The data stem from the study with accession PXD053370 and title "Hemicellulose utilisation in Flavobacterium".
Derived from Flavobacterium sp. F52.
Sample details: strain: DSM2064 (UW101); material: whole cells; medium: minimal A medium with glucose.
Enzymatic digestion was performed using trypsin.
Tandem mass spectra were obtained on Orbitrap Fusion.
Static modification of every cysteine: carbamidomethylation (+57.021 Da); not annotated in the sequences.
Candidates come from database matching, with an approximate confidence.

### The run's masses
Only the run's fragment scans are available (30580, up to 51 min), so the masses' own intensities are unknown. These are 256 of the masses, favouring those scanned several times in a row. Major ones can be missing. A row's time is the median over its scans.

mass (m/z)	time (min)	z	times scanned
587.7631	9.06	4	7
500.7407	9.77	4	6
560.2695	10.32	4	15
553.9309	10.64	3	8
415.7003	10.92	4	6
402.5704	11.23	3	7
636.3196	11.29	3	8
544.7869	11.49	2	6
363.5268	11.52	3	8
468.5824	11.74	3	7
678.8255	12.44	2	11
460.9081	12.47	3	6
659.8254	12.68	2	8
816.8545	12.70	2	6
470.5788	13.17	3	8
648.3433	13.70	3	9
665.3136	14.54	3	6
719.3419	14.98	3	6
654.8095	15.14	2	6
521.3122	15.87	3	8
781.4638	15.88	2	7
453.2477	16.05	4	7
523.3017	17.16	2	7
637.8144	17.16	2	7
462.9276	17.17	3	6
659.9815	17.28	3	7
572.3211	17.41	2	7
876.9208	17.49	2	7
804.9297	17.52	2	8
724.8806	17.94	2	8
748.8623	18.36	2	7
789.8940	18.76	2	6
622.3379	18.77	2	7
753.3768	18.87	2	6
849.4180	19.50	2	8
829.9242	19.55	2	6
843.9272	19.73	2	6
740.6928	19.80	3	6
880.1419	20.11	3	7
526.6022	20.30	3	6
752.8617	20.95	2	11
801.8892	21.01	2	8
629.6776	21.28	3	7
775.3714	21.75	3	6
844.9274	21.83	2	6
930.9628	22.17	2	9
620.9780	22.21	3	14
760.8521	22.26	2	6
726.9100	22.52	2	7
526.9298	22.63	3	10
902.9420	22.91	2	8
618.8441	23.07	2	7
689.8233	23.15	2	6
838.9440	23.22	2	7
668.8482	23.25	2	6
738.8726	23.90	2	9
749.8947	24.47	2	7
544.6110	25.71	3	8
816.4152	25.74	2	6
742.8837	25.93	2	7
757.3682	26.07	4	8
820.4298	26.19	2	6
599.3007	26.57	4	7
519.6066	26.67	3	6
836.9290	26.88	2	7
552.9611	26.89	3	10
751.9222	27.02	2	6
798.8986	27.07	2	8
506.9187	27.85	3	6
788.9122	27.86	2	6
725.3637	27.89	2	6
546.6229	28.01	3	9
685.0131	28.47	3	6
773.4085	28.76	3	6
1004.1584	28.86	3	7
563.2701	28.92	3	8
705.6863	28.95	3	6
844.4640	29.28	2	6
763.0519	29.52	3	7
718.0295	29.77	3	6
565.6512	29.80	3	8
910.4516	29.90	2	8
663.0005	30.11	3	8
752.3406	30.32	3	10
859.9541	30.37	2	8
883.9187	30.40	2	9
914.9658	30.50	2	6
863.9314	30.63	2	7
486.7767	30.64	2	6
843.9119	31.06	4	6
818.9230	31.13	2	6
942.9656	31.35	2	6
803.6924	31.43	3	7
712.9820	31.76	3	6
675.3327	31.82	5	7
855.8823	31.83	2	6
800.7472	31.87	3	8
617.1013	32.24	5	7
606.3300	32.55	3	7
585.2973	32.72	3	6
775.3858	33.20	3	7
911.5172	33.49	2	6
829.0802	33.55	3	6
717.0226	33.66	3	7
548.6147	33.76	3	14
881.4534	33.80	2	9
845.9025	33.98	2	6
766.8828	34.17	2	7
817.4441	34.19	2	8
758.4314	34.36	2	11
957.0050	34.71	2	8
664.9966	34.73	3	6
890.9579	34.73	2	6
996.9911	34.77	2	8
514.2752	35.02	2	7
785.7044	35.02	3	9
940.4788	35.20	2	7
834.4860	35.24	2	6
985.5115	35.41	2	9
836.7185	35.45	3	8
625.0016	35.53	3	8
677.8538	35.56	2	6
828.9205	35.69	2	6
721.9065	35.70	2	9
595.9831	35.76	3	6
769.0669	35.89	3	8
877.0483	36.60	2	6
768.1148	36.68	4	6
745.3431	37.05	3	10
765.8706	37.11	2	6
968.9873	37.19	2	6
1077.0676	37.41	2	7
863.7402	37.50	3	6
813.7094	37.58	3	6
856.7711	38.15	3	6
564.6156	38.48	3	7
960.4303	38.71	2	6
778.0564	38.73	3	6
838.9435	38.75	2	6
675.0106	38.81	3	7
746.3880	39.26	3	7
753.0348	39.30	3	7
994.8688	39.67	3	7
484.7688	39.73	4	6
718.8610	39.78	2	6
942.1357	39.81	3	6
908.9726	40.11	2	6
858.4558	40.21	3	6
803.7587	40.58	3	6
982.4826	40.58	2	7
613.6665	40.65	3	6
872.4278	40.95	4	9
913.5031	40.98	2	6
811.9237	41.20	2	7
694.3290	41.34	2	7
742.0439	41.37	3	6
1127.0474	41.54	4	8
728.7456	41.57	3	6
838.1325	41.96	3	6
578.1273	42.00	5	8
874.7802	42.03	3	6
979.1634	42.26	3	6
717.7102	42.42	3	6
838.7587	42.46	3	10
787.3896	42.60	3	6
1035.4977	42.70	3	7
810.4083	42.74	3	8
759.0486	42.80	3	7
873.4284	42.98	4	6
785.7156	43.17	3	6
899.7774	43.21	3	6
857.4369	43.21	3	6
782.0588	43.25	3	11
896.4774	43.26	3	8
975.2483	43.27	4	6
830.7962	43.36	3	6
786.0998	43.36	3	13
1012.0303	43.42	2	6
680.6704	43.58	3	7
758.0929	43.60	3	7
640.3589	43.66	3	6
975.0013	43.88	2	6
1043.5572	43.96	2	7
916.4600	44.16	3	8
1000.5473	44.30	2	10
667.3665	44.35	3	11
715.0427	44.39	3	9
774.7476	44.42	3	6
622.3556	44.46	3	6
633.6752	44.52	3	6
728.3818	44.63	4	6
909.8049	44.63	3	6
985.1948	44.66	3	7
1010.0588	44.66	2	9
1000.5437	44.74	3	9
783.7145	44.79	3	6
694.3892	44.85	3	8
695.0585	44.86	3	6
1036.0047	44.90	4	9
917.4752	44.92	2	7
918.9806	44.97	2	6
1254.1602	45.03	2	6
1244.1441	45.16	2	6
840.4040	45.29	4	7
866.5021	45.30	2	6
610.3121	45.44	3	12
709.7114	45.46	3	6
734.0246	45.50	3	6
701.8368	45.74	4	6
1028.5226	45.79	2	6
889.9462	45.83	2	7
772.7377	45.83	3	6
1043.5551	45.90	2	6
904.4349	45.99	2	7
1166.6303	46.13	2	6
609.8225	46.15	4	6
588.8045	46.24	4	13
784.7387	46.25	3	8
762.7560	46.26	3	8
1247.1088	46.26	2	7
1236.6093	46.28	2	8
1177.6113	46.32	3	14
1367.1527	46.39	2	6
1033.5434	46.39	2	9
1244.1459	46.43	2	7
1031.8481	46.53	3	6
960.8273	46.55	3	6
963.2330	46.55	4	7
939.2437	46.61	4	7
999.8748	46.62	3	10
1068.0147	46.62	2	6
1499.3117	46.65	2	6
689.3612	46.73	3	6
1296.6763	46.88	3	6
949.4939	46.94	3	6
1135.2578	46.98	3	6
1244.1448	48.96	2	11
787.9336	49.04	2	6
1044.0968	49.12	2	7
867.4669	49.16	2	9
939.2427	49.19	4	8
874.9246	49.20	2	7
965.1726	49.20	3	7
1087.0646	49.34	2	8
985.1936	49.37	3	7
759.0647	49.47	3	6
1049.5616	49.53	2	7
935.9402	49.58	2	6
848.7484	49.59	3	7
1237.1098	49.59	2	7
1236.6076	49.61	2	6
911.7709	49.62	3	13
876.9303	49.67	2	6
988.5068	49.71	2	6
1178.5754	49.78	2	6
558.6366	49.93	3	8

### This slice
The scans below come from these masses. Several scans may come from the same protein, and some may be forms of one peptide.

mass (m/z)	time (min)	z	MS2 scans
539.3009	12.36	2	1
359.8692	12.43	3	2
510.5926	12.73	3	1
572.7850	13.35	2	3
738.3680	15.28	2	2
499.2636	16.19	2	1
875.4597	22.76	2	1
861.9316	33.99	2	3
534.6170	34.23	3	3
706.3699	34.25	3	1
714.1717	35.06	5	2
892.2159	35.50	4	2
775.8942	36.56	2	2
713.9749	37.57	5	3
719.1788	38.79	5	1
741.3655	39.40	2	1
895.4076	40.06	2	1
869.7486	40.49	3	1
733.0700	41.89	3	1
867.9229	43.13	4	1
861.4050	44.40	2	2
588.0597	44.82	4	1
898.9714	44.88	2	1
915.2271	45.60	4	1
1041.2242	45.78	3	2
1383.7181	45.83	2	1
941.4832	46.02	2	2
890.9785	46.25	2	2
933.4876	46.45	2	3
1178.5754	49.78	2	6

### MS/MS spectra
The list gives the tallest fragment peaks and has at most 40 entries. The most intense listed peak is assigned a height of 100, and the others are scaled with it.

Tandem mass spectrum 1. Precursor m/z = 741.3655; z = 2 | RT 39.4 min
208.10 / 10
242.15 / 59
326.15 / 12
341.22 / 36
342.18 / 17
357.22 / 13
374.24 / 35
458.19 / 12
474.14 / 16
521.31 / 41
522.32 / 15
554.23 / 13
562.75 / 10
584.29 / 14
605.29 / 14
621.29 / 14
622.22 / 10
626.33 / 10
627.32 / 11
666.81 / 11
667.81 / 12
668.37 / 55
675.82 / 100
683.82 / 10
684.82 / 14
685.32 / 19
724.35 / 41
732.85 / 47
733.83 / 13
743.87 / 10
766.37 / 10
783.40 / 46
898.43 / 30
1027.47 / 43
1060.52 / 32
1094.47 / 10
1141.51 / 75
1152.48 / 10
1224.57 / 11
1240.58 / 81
Explained peaks: {"374.24": "y3 +NLK", "521.31": "y4 +F", "668.37": "y5 +F", "783.40": "y6 +D", "898.43": "y7 +D", "1027.47": "y8 +E", "1141.51": "y9 +N", "1240.58": "y10 +V", "684.82": "y11^2 +Q", "242.15": "b2 +IQ", "341.22": "b3 +V", "357.22": "y3-NH3", "766.37": "y6-NH3", "562.75": "y9-NH3^2", "675.82": "y11-H2O^2", "732.85": "precursor-NH3^2", "458.19": "int(VNED)", "474.14": "int(NEDD)", "685.32": "y11^2 13C"}
Likeliest peptide: IQVNEDDFFNLK (0.99)
Protein: Outer membrane protein TolC (SAMN02927916_2926, A0ABY0LV08, Flavobacterium anhuiense)

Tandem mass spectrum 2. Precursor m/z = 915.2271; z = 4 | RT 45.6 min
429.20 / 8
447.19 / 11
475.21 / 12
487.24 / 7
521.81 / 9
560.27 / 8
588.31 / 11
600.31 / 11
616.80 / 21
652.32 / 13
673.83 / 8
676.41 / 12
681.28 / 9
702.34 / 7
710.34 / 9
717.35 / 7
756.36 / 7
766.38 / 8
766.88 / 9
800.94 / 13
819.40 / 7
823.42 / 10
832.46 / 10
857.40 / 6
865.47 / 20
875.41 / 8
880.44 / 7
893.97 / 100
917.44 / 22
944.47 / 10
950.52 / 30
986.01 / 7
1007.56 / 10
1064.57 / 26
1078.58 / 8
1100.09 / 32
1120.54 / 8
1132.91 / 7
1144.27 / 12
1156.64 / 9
Explained peaks: {"832.46": "y7", "521.81": "y9^2 +PI", "800.94": "y14^2", "865.47": "y15^2 +E", "893.97": "y16^2 +G", "950.52": "y17^2 +L", "1064.57": "y19^2 +DL", "1100.09": "y20^2 +A", "1156.64": "y21^2 +I", "1144.27": "y31^3", "702.34": "b6", "944.47": "b8 +IE", "429.20": "int(EIAD)", "717.35": "int(PVYDIE)"}
Likeliest peptide: NIPVYDIETTAEIADLLGETNSQKPISFLNVPR (0.90)

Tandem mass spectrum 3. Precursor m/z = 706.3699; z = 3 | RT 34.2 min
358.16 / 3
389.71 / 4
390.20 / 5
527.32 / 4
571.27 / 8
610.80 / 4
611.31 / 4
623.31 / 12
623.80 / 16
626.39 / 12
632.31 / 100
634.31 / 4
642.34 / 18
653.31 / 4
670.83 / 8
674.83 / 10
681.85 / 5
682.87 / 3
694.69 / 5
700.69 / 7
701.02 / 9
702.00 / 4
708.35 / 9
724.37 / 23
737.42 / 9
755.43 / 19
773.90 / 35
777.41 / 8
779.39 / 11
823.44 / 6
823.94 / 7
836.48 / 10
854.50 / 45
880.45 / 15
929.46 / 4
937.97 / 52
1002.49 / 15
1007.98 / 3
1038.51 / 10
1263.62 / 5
Explained peaks: {"779.39": "y6", "1038.51": "y9 +SAT", "1263.62": "y11 +PQ", "632.31": "y11^2", "681.85": "y12^2 +V", "823.44": "y15^2 +GII", "642.34": "b6", "755.43": "b7 +I", "854.50": "b8 +V", "623.31": "y11-H2O^2", "623.80": "y11-NH3^2", "737.42": "b7-H2O", "836.48": "b8-H2O", "700.69": "precursor-NH3^3", "390.20": "int(FEL)", "823.94": "y15^2 13C"}
Likeliest peptide: EVKDGIIVPQSATFELQDK (0.90)

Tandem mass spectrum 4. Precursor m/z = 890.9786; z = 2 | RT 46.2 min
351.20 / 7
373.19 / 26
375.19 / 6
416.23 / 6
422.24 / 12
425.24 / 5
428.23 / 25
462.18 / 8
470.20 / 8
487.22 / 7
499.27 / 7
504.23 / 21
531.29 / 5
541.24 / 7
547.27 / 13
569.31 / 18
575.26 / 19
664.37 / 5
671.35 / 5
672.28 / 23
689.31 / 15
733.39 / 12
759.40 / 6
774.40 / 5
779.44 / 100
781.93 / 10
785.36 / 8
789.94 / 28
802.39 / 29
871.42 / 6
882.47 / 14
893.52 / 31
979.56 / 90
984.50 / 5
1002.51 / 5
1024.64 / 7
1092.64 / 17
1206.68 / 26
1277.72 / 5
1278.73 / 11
Explained peaks: {"351.20": "y3 +GFK", "422.24": "y4 +A", "569.31": "y5 +F", "779.44": "y7 +PI", "979.56": "y9 +SL", "1092.64": "y10 +L", "1206.68": "y11 +N", "1277.72": "y12 +A", "733.39": "y14^2 +GM", "789.94": "y15^2 +L", "373.19": "b4", "504.23": "b5 +M", "575.26": "b6 +A", "689.31": "b7 +N", "802.39": "b8 +L", "1002.51": "b10 +SL", "672.28": "b7-NH3", "785.36": "b8-NH3", "871.42": "b9-H2O", "984.50": "b10-H2O", "547.27": "a6", "774.40": "a8", "882.47": "precursor-NH3^2"}
Likeliest peptide: AMLGMANLSLPIFAGFK (0.85); or AMIGMANLSLPIFAGFK (0.15)
I/L variants: identical fragment masses.
Protein: Outer membrane protein TolC (SAMN02927916_2926, A0ABY0LV08, Flavobacterium anhuiense)

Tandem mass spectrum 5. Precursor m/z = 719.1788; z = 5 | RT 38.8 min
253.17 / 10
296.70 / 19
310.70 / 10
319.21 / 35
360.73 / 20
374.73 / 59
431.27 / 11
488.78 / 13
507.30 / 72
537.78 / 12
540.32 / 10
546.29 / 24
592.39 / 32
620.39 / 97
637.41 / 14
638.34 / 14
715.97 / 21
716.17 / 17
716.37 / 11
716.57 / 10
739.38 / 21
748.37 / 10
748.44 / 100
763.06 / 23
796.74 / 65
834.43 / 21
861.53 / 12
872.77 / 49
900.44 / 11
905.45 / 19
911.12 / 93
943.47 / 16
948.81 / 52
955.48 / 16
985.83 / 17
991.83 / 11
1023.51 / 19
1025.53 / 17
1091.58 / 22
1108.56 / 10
Explained peaks: {"540.32": "y4", "1025.53": "y8", "638.34": "y10^2 +HL", "1023.51": "y16^2", "1108.56": "y18^2 +GI", "739.38": "y18^3", "763.06": "y19^3 +A", "796.74": "y20^3 +T", "834.43": "y21^3 +I", "872.77": "y22^3 +D", "911.12": "y23^3 +D", "948.81": "y24^3 +L", "507.30": "b4", "620.39": "b5 +I", "310.70": "b5^2", "748.44": "b6 +Q", "374.73": "b6^2", "861.53": "b7 +L", "431.27": "b7^2", "488.78": "b8^2 +D", "1091.58": "b9 +D", "546.29": "b9^2", "537.78": "b9-NH3^2", "592.39": "a5"}
Likeliest peptide: [Delta:H(2)C(2)]-IRPNIQLDDITAGIHNNYELHLEQVEQHKK (0.40)

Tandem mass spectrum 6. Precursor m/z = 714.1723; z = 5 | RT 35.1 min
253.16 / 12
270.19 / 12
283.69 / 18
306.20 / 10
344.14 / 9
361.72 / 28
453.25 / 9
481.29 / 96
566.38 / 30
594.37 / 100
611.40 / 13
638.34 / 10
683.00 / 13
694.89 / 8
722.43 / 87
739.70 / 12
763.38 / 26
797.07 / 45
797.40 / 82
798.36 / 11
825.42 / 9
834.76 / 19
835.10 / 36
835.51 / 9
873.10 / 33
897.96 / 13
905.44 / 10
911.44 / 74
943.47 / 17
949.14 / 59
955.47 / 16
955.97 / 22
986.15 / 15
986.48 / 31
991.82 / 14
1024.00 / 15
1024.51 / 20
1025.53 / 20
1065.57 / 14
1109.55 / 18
Explained peaks: {"1025.53": "y8", "638.34": "y10^2 +HL", "694.89": "y11^2 +L", "897.96": "y14^2 +NYE", "955.47": "y15^2 +N[Deamidated]", "1024.00": "y16^2 +H", "683.00": "y16^3", "739.70": "y18^3 +GI", "763.38": "y19^3 +A", "797.07": "y20^3 +T", "834.76": "y21^3 +I", "873.10": "y22^3 +D", "911.44": "y23^3 +D", "949.14": "y24^3 +L", "991.82": "y25^3 +Q", "270.19": "b2 +IR", "481.29": "b4 +PN", "594.37": "b5 +I", "722.43": "b6 +Q", "361.72": "b6^2", "835.51": "b7 +L", "1065.57": "b9 +DD", "253.16": "b2-NH3", "566.38": "a5", "344.14": "int(LDD)", "453.25": "int(PNIQ)", "797.40": "y20^3 13C", "835.10": "y21^3 13C", "955.97": "y15^2 13C", "1024.51": "y16^2 13C"}
Likeliest peptide: IRPNIQLDDITAGIHN[Deamidated]NYELHLEQVEQHKK (0.85); or IRPNIQLDDITAGIHNN[Deamidated]YELHLEQVEQHKK (0.10)
These differ only in where the modification sits.

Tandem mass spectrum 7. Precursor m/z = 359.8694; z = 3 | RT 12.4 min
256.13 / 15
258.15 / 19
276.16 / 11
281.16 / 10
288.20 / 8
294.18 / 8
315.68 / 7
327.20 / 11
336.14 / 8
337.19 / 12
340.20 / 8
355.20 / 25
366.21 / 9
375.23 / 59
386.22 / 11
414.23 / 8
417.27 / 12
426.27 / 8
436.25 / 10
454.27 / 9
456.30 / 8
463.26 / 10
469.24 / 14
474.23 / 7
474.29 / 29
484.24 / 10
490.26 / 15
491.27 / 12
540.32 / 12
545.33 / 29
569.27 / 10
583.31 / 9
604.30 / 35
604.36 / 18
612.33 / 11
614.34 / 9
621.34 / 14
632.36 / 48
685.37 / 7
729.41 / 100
Explained peaks: {"276.16": "y2 +EK", "375.23": "y3 +V", "474.29": "y4 +V", "545.33": "y5 +A", "632.36": "y6 +S", "729.41": "y7 +P", "604.30": "b6", "258.15": "y2-H2O", "614.34": "y6-H2O", "685.37": "b7-H2O", "256.13": "int(PSA)", "355.20": "int(PSAV)", "454.27": "int(PSAVV)", "583.31": "int(PSAVVE)"}
Likeliest peptide: YGKPSAVVEK (0.99)

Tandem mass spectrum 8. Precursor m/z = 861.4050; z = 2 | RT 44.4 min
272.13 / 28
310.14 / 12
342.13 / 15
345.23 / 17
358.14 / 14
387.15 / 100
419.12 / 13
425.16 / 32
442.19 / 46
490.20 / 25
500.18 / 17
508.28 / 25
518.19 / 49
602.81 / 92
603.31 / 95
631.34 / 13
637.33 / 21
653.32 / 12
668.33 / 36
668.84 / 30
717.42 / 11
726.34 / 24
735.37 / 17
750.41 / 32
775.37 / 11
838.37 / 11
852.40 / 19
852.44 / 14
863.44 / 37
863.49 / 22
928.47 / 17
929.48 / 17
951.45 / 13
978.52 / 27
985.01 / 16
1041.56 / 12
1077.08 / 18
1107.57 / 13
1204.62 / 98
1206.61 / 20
Explained peaks: {"345.23": "y3 +VAR", "508.28": "y4 +Y", "637.33": "y5 +E", "750.41": "y6 +L", "863.49": "y7 +I", "978.52": "y8 +D", "1107.57": "y9 +E", "1204.62": "y10 +P", "602.81": "y10^2", "668.33": "y11^2 +M", "775.37": "y13^2 +VD", "272.13": "b3 +DGV", "387.15": "b4 +D", "518.19": "b5 +M", "500.18": "b5-H2O", "852.40": "precursor-H2O^2", "342.13": "int(PED)", "358.14": "int(MPE)", "603.31": "y10^2 13C"}
Likeliest peptide: DGVDMPEDILEYVAR (0.99)

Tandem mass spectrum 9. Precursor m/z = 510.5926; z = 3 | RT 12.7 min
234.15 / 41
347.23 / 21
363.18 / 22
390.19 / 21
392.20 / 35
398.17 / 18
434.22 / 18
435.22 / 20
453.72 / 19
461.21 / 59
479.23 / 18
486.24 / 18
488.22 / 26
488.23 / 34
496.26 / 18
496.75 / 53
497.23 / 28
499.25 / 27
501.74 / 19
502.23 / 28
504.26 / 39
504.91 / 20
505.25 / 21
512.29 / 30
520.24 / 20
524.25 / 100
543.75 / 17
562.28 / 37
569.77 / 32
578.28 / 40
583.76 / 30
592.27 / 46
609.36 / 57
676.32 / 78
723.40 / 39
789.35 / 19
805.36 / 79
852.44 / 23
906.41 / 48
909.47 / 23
Explained peaks: {"234.15": "y2 +SK", "347.23": "y3 +I", "609.36": "y5 +VY", "723.40": "y6 +N", "852.44": "y7 +E", "909.47": "y8 +G", "524.25": "b5", "461.21": "b9^2", "592.27": "b11^2 +VY", "392.20": "b4-H2O", "501.74": "b10-H2O^2", "502.23": "b10-NH3^2", "583.76": "b11-NH3^2", "496.26": "a5", "504.91": "precursor-NH3^3", "398.17": "int(NPGE)", "497.23": "int(PGENV)", "505.25": "precursor-NH3^3 13C"}
Likeliest peptide: GSKHNPGENVYISK (0.99)
Protein: Large ribosomal subunit protein bL27 (rpmA, A0A1G5ART0, Flavobacterium anhuiense)
Likely interfering peptide: LTENQAGMR [z=2] - y3 363.18, y4 434.22, y5 562.28, y6 676.32, y7 805.36, y8 906.41

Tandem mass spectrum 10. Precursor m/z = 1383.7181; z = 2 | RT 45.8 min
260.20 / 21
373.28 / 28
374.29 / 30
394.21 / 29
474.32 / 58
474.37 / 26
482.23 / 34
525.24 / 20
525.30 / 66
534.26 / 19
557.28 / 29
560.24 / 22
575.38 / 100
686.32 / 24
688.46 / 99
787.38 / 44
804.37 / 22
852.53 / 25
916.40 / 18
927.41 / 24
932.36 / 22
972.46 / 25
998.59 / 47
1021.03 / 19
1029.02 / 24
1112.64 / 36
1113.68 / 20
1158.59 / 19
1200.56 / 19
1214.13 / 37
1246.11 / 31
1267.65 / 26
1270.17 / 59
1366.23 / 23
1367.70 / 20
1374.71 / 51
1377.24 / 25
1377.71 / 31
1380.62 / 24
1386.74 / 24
Explained peaks: {"260.20": "y2 +LK", "373.28": "y3 +L", "474.32": "y4 +T", "575.38": "y5 +T", "688.46": "y6 +L", "998.59": "y8 +FY", "1112.64": "y9 +N", "787.38": "b7", "972.46": "b9 +AN", "1200.56": "b11 +NN", "525.30": "b5-H2O", "1374.71": "precursor-H2O^2"}
Likeliest peptide: TQLSIDEANNNINNINFYLTTLLK (0.90)
Protein: Outer membrane protein TolC (SAMN02927916_2926, A0ABY0LV08, Flavobacterium anhuiense)

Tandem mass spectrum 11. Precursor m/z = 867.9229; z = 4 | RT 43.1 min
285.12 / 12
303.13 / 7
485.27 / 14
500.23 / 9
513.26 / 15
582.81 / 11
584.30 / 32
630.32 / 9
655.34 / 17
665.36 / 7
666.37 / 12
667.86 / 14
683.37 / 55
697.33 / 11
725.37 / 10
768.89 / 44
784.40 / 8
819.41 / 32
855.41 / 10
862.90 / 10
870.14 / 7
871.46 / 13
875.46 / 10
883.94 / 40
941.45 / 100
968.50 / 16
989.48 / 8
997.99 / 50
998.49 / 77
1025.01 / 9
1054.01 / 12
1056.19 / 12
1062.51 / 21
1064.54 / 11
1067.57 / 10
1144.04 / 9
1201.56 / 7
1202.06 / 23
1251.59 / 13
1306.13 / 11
Explained peaks: {"655.34": "y5", "582.81": "y10^2", "667.86": "y12^2 +AV", "725.37": "y13^2 +D", "768.89": "y14^2 +S", "819.41": "y15^2 +T", "883.94": "y16^2 +E", "941.45": "y17^2 +D", "997.99": "y18^2 +L", "1062.51": "y19^2 +E", "1144.04": "y20^2 +Y", "1201.56": "y21^2 +D", "1056.19": "y29^3", "513.26": "b5", "584.30": "b6 +A", "683.37": "b7 +V", "855.41": "b9 +GD", "968.50": "b10 +I", "1067.57": "b11 +V", "989.48": "y18-NH3^2", "285.12": "b3-H2O", "665.36": "b7-H2O", "485.27": "a5", "998.49": "y18^2 13C"}
Likeliest peptide: STNPIAVGDIVDYELDETSDAVTGTIHTIHER (0.99)

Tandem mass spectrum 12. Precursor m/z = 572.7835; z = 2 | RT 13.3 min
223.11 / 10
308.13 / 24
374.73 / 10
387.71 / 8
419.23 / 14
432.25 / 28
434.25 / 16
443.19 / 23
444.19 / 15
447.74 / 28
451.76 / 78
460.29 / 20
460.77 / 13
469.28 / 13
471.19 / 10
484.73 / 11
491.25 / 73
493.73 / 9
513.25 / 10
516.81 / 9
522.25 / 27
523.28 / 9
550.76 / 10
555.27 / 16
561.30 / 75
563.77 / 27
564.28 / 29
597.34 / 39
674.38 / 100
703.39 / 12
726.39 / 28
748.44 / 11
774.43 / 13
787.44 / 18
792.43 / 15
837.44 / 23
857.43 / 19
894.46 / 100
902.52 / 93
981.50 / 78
Explained peaks: {"432.25": "y3 +KER", "561.30": "y4 +E", "674.38": "y5 +I", "837.44": "y6 +Y", "419.23": "y6^2", "894.46": "y7 +G", "447.74": "y7^2", "981.50": "y8 +S", "491.25": "y8^2", "308.13": "b3 +YSG", "471.19": "b4 +Y", "223.11": "a2", "443.19": "a4"}
Likeliest peptide: YSGYIEKER (0.99)
Protein: tRNA uridine 5-carboxymethylaminomethyl modification enzyme MnmG (mnmG, A0AAC9CYW8, Flavobacterium anhuiense)

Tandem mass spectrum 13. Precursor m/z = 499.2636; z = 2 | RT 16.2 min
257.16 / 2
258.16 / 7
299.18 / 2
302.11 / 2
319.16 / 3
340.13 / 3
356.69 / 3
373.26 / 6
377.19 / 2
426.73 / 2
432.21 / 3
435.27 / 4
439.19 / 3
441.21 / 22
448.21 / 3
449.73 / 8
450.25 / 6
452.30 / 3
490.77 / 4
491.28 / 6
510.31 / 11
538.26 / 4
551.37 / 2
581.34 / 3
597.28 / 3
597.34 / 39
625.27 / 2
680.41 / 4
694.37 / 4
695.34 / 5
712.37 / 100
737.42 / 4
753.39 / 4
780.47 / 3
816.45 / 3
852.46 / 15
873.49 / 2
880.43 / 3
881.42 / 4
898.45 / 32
Explained peaks: {"373.26": "y3 +VVR", "510.31": "y4 +H", "597.34": "y5 +S", "299.18": "y5^2", "712.37": "y6 +D", "356.69": "y6^2", "898.45": "y7 +W", "449.73": "y7^2", "625.27": "b5", "257.16": "y2-NH3", "694.37": "y6-H2O", "695.34": "y6-NH3", "880.43": "y7-H2O", "881.42": "y7-NH3", "441.21": "y7-NH3^2", "258.16": "a2", "302.11": "int(WD)", "340.13": "int(DSH)", "439.19": "int(DSHV)"}
Likeliest peptide: VWDSHVVR (0.99)
Protein: 3-isopropylmalate dehydratase large subunit (leuC, A0AAC9CYC9, Flavobacterium anhuiense)

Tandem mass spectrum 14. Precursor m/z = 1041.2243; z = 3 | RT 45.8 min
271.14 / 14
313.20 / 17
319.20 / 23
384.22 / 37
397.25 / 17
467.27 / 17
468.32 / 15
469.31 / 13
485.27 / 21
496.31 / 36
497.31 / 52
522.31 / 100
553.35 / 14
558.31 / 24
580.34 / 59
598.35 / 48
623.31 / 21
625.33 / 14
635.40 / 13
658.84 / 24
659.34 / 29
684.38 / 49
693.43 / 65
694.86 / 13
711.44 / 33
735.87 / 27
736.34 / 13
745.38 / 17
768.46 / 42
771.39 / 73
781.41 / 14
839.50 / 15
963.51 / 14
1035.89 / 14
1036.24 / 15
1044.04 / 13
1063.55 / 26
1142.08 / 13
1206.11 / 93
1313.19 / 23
Explained peaks: {"522.31": "y4", "635.40": "y5 +L", "963.51": "y18^2", "1142.08": "y22^2", "1206.11": "y24^2 +GA", "1313.19": "y26^2 +TL", "384.22": "b5", "497.31": "b6 +L", "598.35": "b7 +T", "711.44": "b8 +L", "768.46": "b9 +G", "839.50": "b10 +A", "580.34": "b7-H2O", "693.43": "b8-H2O", "469.31": "a6"}
Likeliest peptide: GIAAALTLGASAAQIGTAFLATDESNALPIHR (0.90)

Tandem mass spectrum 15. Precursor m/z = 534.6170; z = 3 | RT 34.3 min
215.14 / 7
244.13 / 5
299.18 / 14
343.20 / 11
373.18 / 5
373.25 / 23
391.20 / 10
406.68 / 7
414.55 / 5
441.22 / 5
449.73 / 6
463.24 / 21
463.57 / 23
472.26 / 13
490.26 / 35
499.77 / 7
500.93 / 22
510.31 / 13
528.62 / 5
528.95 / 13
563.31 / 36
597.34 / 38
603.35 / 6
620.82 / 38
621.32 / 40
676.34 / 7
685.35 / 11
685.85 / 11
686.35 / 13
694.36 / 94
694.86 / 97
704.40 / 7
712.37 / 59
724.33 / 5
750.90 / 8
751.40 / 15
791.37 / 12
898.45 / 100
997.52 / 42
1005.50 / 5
Against scan 13, this peptide measures about 604.32 Da heavier. The peaks in common include scan 13's y3, y4, y5, y5^2, y6, y7 and y7^2.
Explained peaks: {"373.25": "y3 +VVR", "510.31": "y4 +H", "597.34": "y5 +S", "299.18": "y5^2", "712.37": "y6 +D", "898.45": "y7 +W", "449.73": "y7^2", "997.52": "y8 +V", "563.31": "y9^2 +K", "620.82": "y10^2 +D", "694.36": "y11^2 +F", "463.24": "y11^3", "750.90": "y12^2 +L", "500.93": "y12^3", "215.14": "b2 +TL", "704.40": "b6", "1005.50": "b8 +WD", "441.22": "y7-NH3^2", "490.26": "y8-H2O^2", "685.35": "y11-H2O^2", "685.85": "y11-NH3^2", "528.62": "precursor-H2O^3", "528.95": "precursor-NH3^3", "343.20": "int(DKV)", "391.20": "int(FDK)", "463.57": "y11^3 13C", "621.32": "y10^2 13C", "686.35": "y11-NH3^2 13C", "694.86": "y11^2 13C"}
Likeliest peptide: TLFDKVWDSHVVR (0.99)
Protein: 3-isopropylmalate dehydratase large subunit (leuC, A0AAC9CYC9, Flavobacterium anhuiense)

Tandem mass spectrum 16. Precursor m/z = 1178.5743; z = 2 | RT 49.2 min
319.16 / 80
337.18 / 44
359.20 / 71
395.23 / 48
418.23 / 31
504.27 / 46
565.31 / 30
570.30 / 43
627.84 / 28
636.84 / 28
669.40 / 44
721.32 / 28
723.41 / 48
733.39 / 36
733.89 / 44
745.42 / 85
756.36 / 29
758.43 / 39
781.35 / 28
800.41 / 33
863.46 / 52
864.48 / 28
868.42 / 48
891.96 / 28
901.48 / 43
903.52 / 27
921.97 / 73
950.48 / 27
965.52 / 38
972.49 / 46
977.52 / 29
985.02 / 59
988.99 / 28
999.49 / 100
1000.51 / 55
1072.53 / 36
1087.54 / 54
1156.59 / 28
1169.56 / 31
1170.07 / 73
Explained peaks: none
Likeliest peptide: unknown

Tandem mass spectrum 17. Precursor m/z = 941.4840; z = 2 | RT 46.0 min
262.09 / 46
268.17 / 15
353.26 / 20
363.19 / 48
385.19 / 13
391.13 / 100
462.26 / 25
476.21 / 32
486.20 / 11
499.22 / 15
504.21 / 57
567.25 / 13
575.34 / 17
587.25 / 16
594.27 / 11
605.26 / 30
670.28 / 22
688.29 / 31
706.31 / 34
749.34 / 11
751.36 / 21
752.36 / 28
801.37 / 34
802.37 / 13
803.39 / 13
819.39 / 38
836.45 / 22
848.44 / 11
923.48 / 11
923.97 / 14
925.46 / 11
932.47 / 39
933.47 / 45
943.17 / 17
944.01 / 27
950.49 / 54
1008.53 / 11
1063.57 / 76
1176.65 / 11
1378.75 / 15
Explained peaks: {"363.19": "y3 +DTK", "462.26": "y4 +V", "575.34": "y5 +L", "836.45": "y7 +NF", "950.49": "y8 +N", "1063.57": "y9 +L", "1176.65": "y10 +I", "1378.75": "y12 +TT", "262.09": "b2 +M[Oxidation]N", "391.13": "b3 +E", "504.21": "b4 +I", "605.26": "b5 +T", "706.31": "b6 +T", "819.39": "b7 +I", "932.47": "b8 +L", "933.47": "y8-NH3", "486.20": "b4-H2O", "587.25": "b5-H2O", "688.29": "b6-H2O", "801.37": "b7-H2O", "802.37": "b7-NH3", "476.21": "a4"}
Likeliest peptide: M[Oxidation]NEITTILNNFLVDTK (0.99)

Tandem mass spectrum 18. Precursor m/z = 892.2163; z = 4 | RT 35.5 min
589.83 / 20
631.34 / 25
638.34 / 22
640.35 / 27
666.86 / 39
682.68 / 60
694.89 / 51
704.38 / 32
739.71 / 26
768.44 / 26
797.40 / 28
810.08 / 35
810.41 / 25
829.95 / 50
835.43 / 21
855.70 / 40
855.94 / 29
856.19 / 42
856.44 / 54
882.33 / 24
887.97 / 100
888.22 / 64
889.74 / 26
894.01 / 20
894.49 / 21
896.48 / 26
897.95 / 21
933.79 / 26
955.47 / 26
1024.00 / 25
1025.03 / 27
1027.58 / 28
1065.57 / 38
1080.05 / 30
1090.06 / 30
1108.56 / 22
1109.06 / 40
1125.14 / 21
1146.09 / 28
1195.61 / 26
Against scan 6, the neutral mass is about 0.99 Da lighter. Recurring here: scan 6's b9, y10^2, y11^2 and y14^2. Moved by the same mass, divided by the ion's charge: scan 6's y16^3 to 682.68.
Explained peaks: {"768.44": "y6", "896.48": "y7 +Q", "638.34": "y10^2 +HLE", "694.89": "y11^2 +L", "897.95": "y14^2 +NYE", "682.68": "y16^3 +HN", "1080.05": "y17^2 +I", "1108.56": "y18^2 +G", "1065.57": "b9", "589.83": "b10^2 +I", "640.35": "b11^2 +T", "704.38": "b13^2 +AG", "1025.03": "b18^2", "1146.09": "b20^2 +EL", "810.08": "b21^3 +H", "631.34": "b11-H2O^2", "666.86": "b12-H2O^2", "887.97": "precursor-NH3^4", "888.22": "precursor-NH3^4 13C", "1109.06": "y18^2 13C"}
Likeliest peptide: IRPNIQLDDITAGIHNNYELHLEQVEQHKK (0.90)

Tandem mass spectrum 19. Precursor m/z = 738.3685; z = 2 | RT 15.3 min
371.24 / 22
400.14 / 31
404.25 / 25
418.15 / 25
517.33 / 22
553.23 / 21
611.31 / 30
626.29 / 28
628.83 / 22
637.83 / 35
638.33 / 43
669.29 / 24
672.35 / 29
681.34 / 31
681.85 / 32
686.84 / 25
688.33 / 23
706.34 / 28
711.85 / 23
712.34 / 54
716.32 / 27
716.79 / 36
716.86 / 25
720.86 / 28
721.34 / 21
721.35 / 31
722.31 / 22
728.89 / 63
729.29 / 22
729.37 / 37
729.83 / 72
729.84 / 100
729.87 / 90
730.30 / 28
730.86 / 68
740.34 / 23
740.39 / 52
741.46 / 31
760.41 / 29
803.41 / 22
Explained peaks: {"404.25": "y3 +KEK", "517.33": "y4 +I", "760.41": "y6 +NE", "637.83": "y11^2", "681.34": "y12^2 +S", "418.15": "b4", "716.32": "b7 +ANL", "628.83": "y11-H2O^2", "672.35": "y12-H2O^2", "400.14": "b4-H2O", "729.37": "precursor-H2O^2", "729.87": "precursor-NH3^2", "638.33": "y11^2 13C"}
Likeliest peptide: NSTDANLNEIKEK (0.99)

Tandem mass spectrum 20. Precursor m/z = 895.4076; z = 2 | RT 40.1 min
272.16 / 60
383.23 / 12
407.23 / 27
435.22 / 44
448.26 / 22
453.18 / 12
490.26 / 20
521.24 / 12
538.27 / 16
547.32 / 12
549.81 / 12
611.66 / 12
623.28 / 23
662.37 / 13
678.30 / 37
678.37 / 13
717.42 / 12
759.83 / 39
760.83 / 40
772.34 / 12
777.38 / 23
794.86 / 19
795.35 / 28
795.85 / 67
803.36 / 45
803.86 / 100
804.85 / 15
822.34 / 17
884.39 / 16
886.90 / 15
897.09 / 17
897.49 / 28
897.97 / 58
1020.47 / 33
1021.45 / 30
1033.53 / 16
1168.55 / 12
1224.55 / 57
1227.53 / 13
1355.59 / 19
Explained peaks: {"448.26": "y4", "547.32": "y5 +V", "777.38": "y7 +DD", "1020.47": "y9 +NE", "1224.55": "y11 +GF", "1355.59": "y12 +M", "678.30": "y12^2", "759.83": "y13^2 +Y", "795.35": "y14^2 +A", "272.16": "b3 +SLA", "435.22": "b4 +Y", "623.28": "b6 +MG", "884.39": "b8 +FN", "407.23": "a4", "886.90": "precursor-NH3^2"}
Likeliest peptide: SLAYMGFNEDDVMIGK (0.99)
Protein: 3-isopropylmalate dehydratase large subunit (leuC, A0AAC9CYC9, Flavobacterium anhuiense)

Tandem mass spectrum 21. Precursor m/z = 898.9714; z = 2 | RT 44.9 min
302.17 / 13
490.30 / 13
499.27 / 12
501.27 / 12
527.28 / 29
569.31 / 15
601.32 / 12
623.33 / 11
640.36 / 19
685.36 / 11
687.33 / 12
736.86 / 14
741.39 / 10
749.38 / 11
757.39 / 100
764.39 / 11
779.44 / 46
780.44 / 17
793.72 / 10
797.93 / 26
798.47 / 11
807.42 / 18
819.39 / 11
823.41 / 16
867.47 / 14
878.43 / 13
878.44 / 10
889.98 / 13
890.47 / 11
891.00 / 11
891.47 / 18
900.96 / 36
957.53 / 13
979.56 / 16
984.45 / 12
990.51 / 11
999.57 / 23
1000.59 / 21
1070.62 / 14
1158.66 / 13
Relative to scan 4, this peptide measures about 15.99 Da heavier. The peaks in common include scan 4's y5, y7 and y9. Moved by the same mass, divided by the ion's charge: scan 4's y14^2 to 741.39, y15^2 to 797.93.
Explained peaks: {"569.31": "y5", "779.44": "y7 +PI", "979.56": "y9 +SL", "741.39": "y14^2", "797.93": "y15^2 +L"}
Likeliest peptide: AMLGM[Oxidation]ANLSLPIFAGFK (0.75); or AMIGM[Oxidation]ANLSLPIFAGFK (0.10)
I/L variants: identical fragment masses.
Protein: Outer membrane protein TolC (SAMN02927916_2926, A0ABY0LV08, Flavobacterium anhuiense)

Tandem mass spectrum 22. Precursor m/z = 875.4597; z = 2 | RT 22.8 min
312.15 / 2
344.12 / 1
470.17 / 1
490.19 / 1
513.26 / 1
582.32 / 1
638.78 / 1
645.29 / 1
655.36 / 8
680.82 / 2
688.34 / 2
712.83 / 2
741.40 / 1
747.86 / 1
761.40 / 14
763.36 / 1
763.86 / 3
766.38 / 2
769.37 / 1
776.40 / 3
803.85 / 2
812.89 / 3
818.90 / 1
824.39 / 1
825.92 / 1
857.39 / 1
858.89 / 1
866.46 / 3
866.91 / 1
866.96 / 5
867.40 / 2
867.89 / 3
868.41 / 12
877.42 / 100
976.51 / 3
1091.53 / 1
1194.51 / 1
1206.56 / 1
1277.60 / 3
Explained peaks: none
Likeliest peptide: no confident match

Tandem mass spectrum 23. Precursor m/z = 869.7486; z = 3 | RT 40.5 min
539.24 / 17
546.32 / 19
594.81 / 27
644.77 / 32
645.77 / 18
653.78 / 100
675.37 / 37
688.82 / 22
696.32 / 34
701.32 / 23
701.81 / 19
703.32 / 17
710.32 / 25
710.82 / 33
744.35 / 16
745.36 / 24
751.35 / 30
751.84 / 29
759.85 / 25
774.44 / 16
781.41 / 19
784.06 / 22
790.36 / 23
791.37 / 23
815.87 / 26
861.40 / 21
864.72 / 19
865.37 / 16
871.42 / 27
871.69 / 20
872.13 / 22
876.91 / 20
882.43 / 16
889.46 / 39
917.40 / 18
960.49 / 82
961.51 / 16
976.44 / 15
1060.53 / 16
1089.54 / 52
Explained peaks: {"546.32": "y5", "675.37": "y6 +E", "774.44": "y7 +V", "889.46": "y8 +D", "960.49": "y9 +A", "1089.54": "y10 +E", "594.81": "y11^2 +V", "790.36": "b7", "861.40": "b8 +A", "976.44": "b9 +D", "539.24": "b10^2 +T", "653.78": "b12^2 +ND", "710.32": "b13^2 +L", "759.85": "b14^2 +V", "917.40": "b17^2 +EAD", "644.77": "b12-H2O^2", "701.32": "b13-H2O^2", "701.81": "b13-NH3^2", "751.35": "b14-NH3^2", "815.87": "b15-NH3^2", "710.82": "b13^2 13C", "791.37": "b7 13C"}
Likeliest peptide: DKFDNGLADTNDLVEADVEQLSAK (0.99)
Protein: Outer membrane protein TolC (SAMN02927916_2926, A0ABY0LV08, Flavobacterium anhuiense)

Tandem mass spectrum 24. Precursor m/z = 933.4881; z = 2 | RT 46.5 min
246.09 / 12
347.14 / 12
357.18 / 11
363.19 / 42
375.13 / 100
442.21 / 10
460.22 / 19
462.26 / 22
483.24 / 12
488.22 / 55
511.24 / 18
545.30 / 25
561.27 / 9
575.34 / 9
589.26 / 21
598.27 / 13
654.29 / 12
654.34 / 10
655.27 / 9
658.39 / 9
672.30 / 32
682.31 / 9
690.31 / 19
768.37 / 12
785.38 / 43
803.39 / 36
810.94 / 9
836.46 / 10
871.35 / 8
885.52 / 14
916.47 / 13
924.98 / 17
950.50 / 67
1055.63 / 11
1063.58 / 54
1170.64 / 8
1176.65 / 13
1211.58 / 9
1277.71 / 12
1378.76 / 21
Compared with scan 17, this peptide measures about 15.99 Da lighter. Recurring here: scan 17's y3, y4, y5, y7, y8, y9, y10 and y12. Moved by the same mass: that scan's b2 to 246.09, b3 to 375.13, b4 to 488.22, b5 to 589.26, b6 to 690.31.
Explained peaks: {"363.19": "y3 +DTK", "462.26": "y4 +V", "575.34": "y5 +L", "836.46": "y7 +NF", "950.50": "y8 +N", "1063.58": "y9 +L", "1176.65": "y10 +I", "1277.71": "y11 +T", "1378.76": "y12 +T", "810.94": "y14^2 +EI", "246.09": "b2 +MN", "375.13": "b3 +E", "488.22": "b4 +I", "589.26": "b5 +T", "690.31": "b6 +T", "803.39": "b7 +I", "916.47": "b8 +L", "672.30": "b6-H2O", "785.38": "b7-H2O", "347.14": "a3", "460.22": "a4", "561.27": "a5", "924.98": "precursor-NH3^2", "357.18": "int(NEI)"}
Likeliest peptide: MNEITTILNNFLVDTK (0.99)

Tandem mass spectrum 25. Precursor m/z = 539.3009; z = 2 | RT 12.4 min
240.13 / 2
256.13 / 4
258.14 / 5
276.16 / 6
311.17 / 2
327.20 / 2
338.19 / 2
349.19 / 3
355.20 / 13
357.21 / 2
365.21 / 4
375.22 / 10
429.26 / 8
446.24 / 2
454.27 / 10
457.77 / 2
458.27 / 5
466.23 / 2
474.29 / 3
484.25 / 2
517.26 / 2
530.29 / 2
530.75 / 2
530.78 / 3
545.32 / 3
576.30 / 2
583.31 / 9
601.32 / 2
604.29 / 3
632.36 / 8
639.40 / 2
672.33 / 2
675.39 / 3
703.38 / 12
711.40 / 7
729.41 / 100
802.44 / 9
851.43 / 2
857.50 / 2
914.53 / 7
Same neutral mass as scan 7, in a different charge state and at about the same time. Shared peaks include that scan's y2, y3, y4, y5, y6 and y7.
Explained peaks: {"276.16": "y2 +EK", "375.22": "y3 +V", "474.29": "y4 +V", "545.32": "y5 +A", "632.36": "y6 +S", "729.41": "y7 +P", "365.21": "y7^2", "857.50": "y8 +K", "429.26": "y8^2", "914.53": "y9 +G", "457.77": "y9^2", "349.19": "b3 +YGK", "446.24": "b4 +P", "703.38": "b7 +SAV", "802.44": "b8 +V", "258.14": "y2-H2O", "357.21": "y3-H2O", "711.40": "y7-H2O", "530.29": "precursor-H2O^2", "530.78": "precursor-NH3^2", "256.13": "int(PSA)", "355.20": "int(PSAV)", "454.27": "int(PSAVV)", "583.31": "int(PSAVVE)"}
Likeliest peptide: YGKPSAVVEK (0.99)

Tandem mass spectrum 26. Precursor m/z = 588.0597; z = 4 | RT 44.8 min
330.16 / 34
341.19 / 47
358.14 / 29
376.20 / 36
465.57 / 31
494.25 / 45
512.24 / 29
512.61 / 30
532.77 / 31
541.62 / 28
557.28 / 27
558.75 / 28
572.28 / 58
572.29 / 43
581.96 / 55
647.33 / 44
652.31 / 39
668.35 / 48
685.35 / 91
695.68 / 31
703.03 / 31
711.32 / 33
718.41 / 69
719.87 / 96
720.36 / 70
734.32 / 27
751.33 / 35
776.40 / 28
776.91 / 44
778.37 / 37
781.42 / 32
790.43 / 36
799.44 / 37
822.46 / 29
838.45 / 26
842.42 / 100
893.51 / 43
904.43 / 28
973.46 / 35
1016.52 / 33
Explained peaks: {"341.19": "y3 +HGK", "532.77": "y9^2", "719.87": "y12^2 +FNI", "776.40": "y13^2 +I", "685.35": "b6", "781.42": "b7-NH3", "893.51": "b8-H2O", "358.14": "int(NQD)"}
Likeliest peptide: TINQDLLIFNIESWLAHHGK (0.90)
Protein: Homoserine O-acetyltransferase (metX, A0AAC9GH97, Flavobacterium anhuiense)

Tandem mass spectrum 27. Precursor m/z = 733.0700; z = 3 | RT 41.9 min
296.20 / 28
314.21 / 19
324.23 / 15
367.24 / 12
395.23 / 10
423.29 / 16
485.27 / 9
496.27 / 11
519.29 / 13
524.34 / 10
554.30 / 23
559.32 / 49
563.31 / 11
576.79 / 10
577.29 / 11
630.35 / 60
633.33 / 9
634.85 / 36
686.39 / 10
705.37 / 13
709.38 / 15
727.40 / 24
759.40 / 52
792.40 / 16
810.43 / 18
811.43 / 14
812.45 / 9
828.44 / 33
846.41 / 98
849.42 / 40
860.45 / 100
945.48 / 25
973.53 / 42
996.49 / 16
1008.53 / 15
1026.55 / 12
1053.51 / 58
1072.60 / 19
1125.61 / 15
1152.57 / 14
Explained peaks: {"559.32": "y5", "630.35": "y6 +A", "759.40": "y7 +E", "860.45": "y8 +T", "973.53": "y9 +L", "1072.60": "y10 +V", "727.40": "b7", "828.44": "b8 +T", "1026.55": "b10 +PT", "1125.61": "b11 +V", "485.27": "y4-NH3", "395.23": "b4-H2O", "496.27": "b5-H2O", "709.38": "b7-H2O", "810.43": "b8-H2O", "1008.53": "b10-H2O"}
Likeliest peptide: EIGITNVTPTVVLTEAGQNLK (0.90)
Likely interfering peptide: ISLVGFGSWSVSAR [z=2] - b3 314.21, y5 519.29, y6 705.37, y7 792.40, y8 849.42, y9 996.49, y10 1053.51, y11 1152.57

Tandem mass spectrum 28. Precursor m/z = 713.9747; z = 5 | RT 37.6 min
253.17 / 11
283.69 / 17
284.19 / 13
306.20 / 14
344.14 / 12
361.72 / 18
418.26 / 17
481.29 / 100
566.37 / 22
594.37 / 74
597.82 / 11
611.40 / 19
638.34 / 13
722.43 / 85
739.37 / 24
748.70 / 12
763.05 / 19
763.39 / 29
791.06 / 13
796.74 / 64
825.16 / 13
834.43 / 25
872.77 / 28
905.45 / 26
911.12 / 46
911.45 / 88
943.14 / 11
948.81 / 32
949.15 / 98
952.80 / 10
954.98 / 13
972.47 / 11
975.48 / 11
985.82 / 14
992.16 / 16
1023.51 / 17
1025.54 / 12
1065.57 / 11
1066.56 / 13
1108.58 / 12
Compared with scan 6, this peptide measures about 0.99 Da lighter. Shared peaks include that scan's b4, b5, b6, b6^2, b9, y8 and y10^2. Shifted by that mass, divided by the ion's charge: scan 6's y15^2 to 954.98, y16^2 to 1023.51, y18^3 to 739.37, y19^3 to 763.05, y20^3 to 796.74.
Explained peaks: {"1025.54": "y8", "638.34": "y10^2 +HL", "954.98": "y15^2", "1023.51": "y16^2 +H", "739.37": "y18^3 +GI", "763.05": "y19^3 +A", "796.74": "y20^3 +T", "834.43": "y21^3 +I", "872.77": "y22^3 +D", "911.12": "y23^3 +D", "948.81": "y24^3 +L", "481.29": "b4", "594.37": "b5 +I", "722.43": "b6 +Q", "361.72": "b6^2", "418.26": "b7^2 +L", "1065.57": "b9 +DD", "253.17": "b2-NH3", "566.37": "a5", "344.14": "int(LDD)", "763.39": "y19^3 13C", "911.45": "y23^3 13C", "949.15": "y24^3 13C", "1066.56": "b9 13C"}
Likeliest peptide: IRPNIQLDDITAGIHNNYELHLEQVEQHKK (0.90)

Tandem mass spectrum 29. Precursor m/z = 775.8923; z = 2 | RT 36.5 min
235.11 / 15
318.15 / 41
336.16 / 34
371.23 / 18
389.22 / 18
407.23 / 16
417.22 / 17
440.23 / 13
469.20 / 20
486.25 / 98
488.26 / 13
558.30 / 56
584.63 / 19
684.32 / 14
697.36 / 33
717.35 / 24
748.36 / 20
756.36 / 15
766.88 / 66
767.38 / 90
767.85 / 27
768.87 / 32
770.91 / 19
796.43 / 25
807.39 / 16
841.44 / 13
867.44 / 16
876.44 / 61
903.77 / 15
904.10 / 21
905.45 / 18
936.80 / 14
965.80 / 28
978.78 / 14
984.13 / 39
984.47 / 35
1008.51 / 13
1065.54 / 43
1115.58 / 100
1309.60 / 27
Explained peaks: {"697.36": "y5", "796.43": "y6 +V", "1008.51": "y8 +PD", "1065.54": "y9 +G", "1309.60": "y11 +ED", "371.23": "b3 +KIE", "486.25": "b4 +D", "984.47": "b9-NH3", "766.88": "precursor-H2O^2", "767.38": "precursor-NH3^2"}
Likeliest peptide: KIEDGPDVFFIDR (0.99)
Protein: 3-isopropylmalate dehydratase large subunit (leuC, A0AAC9CYC9, Flavobacterium anhuiense)

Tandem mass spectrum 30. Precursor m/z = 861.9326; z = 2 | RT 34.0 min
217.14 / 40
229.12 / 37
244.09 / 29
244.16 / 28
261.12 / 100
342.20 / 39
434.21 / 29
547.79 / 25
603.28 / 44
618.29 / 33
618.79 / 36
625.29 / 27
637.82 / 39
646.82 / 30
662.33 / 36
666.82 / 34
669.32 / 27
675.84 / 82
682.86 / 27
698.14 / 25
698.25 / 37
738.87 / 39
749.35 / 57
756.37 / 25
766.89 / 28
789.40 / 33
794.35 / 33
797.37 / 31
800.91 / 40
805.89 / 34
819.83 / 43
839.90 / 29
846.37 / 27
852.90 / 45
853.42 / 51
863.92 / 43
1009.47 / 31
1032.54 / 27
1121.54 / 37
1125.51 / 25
Explained peaks: {"261.12": "y2 +NQ", "434.21": "y7^2", "229.12": "b2 +DI", "342.20": "b3 +I", "618.79": "b11^2", "244.09": "y2-NH3", "738.87": "y13-H2O^2", "666.82": "b12-NH3^2", "853.42": "precursor-NH3^2"}
Likeliest peptide: DIIINSEAEHNLINQ (0.90)

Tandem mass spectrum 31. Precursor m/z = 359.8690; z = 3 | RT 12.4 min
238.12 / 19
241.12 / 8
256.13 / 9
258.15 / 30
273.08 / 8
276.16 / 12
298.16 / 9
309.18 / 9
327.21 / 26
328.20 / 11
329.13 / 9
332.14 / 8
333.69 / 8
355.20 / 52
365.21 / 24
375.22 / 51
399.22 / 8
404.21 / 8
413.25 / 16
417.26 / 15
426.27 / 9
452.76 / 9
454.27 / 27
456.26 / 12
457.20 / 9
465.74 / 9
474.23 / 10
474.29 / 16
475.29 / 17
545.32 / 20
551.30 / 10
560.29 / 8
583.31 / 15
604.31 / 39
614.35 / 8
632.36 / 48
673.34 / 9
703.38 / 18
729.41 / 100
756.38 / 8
The same precursor as scan 7 and at about the same time. Recurring here: that scan's b6, y2, y3, y4, y5, y6 and y7.
Explained peaks: {"276.16": "y2 +EK", "375.22": "y3 +V", "474.29": "y4 +V", "545.32": "y5 +A", "632.36": "y6 +S", "729.41": "y7 +P", "365.21": "y7^2", "604.31": "b6", "703.38": "b7 +V", "258.15": "y2-H2O", "614.35": "y6-H2O", "399.22": "int(AVVE)", "454.27": "int(PSAVV)", "583.31": "int(PSAVVE)"}
Likeliest peptide: YGKPSAVVEK (0.99)

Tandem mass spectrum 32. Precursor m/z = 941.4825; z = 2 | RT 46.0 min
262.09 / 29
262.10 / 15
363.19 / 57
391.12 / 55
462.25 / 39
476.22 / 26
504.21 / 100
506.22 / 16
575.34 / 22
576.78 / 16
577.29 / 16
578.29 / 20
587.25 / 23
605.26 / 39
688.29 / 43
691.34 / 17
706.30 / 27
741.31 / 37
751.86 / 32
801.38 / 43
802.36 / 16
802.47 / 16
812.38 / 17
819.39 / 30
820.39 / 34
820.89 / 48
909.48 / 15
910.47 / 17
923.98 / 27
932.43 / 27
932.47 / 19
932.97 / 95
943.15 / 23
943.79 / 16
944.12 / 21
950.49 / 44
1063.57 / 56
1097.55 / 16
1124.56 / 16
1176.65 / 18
Same precursor as scan 17 and at about the same time. The peaks in common include that scan's b7, b8, y3, y4, y5, y8, y9 and y10.
Explained peaks: {"363.19": "y3 +DTK", "462.25": "y4 +V", "575.34": "y5 +L", "950.49": "y8 +NNF", "1063.57": "y9 +L", "1176.65": "y10 +I", "262.09": "b2 +M[Oxidation]N", "391.12": "b3 +E", "504.21": "b4 +I", "605.26": "b5 +T", "706.30": "b6 +T", "819.39": "b7 +I", "932.47": "b8 +L", "587.25": "b5-H2O", "688.29": "b6-H2O", "801.38": "b7-H2O", "802.36": "b7-NH3", "476.22": "a4", "909.48": "precursor-CH4SO^2", "932.97": "precursor-NH3^2"}
Likeliest peptide: M[Oxidation]NEITTILNNFLVDTK (0.99)

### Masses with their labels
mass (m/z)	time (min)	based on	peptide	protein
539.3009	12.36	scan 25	YGKPSAVVEK	-
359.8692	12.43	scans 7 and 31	YGKPSAVVEK	-
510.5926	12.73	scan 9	GSKHNPGENVYISK	rpmA
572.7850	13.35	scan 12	YSGYIEKER	mnmG
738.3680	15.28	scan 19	NSTDANLNEIKEK	-
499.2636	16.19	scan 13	VWDSHVVR	leuC
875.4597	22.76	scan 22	unassigned	-
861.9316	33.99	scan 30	DIIINSEAEHNLINQ	-
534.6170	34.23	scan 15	TLFDKVWDSHVVR	leuC
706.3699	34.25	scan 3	EVKDGIIVPQSATFELQDK	-
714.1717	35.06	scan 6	IRPNIQLDDITAGIHN[Deamidated]NYELHLEQVEQHKK (site uncertain)	-
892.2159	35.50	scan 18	IRPNIQLDDITAGIHNNYELHLEQVEQHKK	-
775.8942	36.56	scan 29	KIEDGPDVFFIDR	leuC
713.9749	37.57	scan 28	IRPNIQLDDITAGIHNNYELHLEQVEQHKK	-
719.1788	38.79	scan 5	[Delta:H(2)C(2)]-IRPNIQLDDITAGIHNNYELHLEQVEQHKK (only a guess)	-
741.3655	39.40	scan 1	IQVNEDDFFNLK	Outer membrane protein TolC (A0ABY0LV08)
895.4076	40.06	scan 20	SLAYMGFNEDDVMIGK	leuC
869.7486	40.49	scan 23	DKFDNGLADTNDLVEADVEQLSAK	Outer membrane protein TolC (A0ABY0LV08)
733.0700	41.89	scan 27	EIGITNVTPTVVLTEAGQNLK	-
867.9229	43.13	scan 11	STNPIAVGDIVDYELDETSDAVTGTIHTIHER	-
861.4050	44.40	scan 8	DGVDMPEDILEYVAR	-
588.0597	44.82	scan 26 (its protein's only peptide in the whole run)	TINQDLLIFNIESWLAHHGK	metX (rests on one peptide)
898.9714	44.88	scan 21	AMLGM[Oxidation]ANLSLPIFAGFK (I or L uncertain)	Outer membrane protein TolC (A0ABY0LV08)
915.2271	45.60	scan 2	NIPVYDIETTAEIADLLGETNSQKPISFLNVPR	-
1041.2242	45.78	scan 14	GIAAALTLGASAAQIGTAFLATDESNALPIHR	-
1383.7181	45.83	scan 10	TQLSIDEANNNINNINFYLTTLLK	Outer membrane protein TolC (A0ABY0LV08)
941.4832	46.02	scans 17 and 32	M[Oxidation]NEITTILNNFLVDTK	-
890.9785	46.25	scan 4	AMLGMANLSLPIFAGFK	Outer membrane protein TolC (A0ABY0LV08)
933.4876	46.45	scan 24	MNEITTILNNFLVDTK	-
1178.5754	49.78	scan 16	unassigned	-

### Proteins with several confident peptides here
- Scans 1, 4, 10, 21 and 23: 4 peptides of Outer membrane protein TolC (SAMN02927916_2926, A0ABY0LV08, Flavobacterium anhuiense). These scans cover residues 99-115, 200-223, 230-241 and 383-406 of its 439 residues.
- Scans 13, 15, 20 and 29: 4 peptides of 3-isopropylmalate dehydratase large subunit (leuC, A0AAC9CYC9, Flavobacterium anhuiense). These scans cover residues 4-29 and 320-335 of its 464 residues.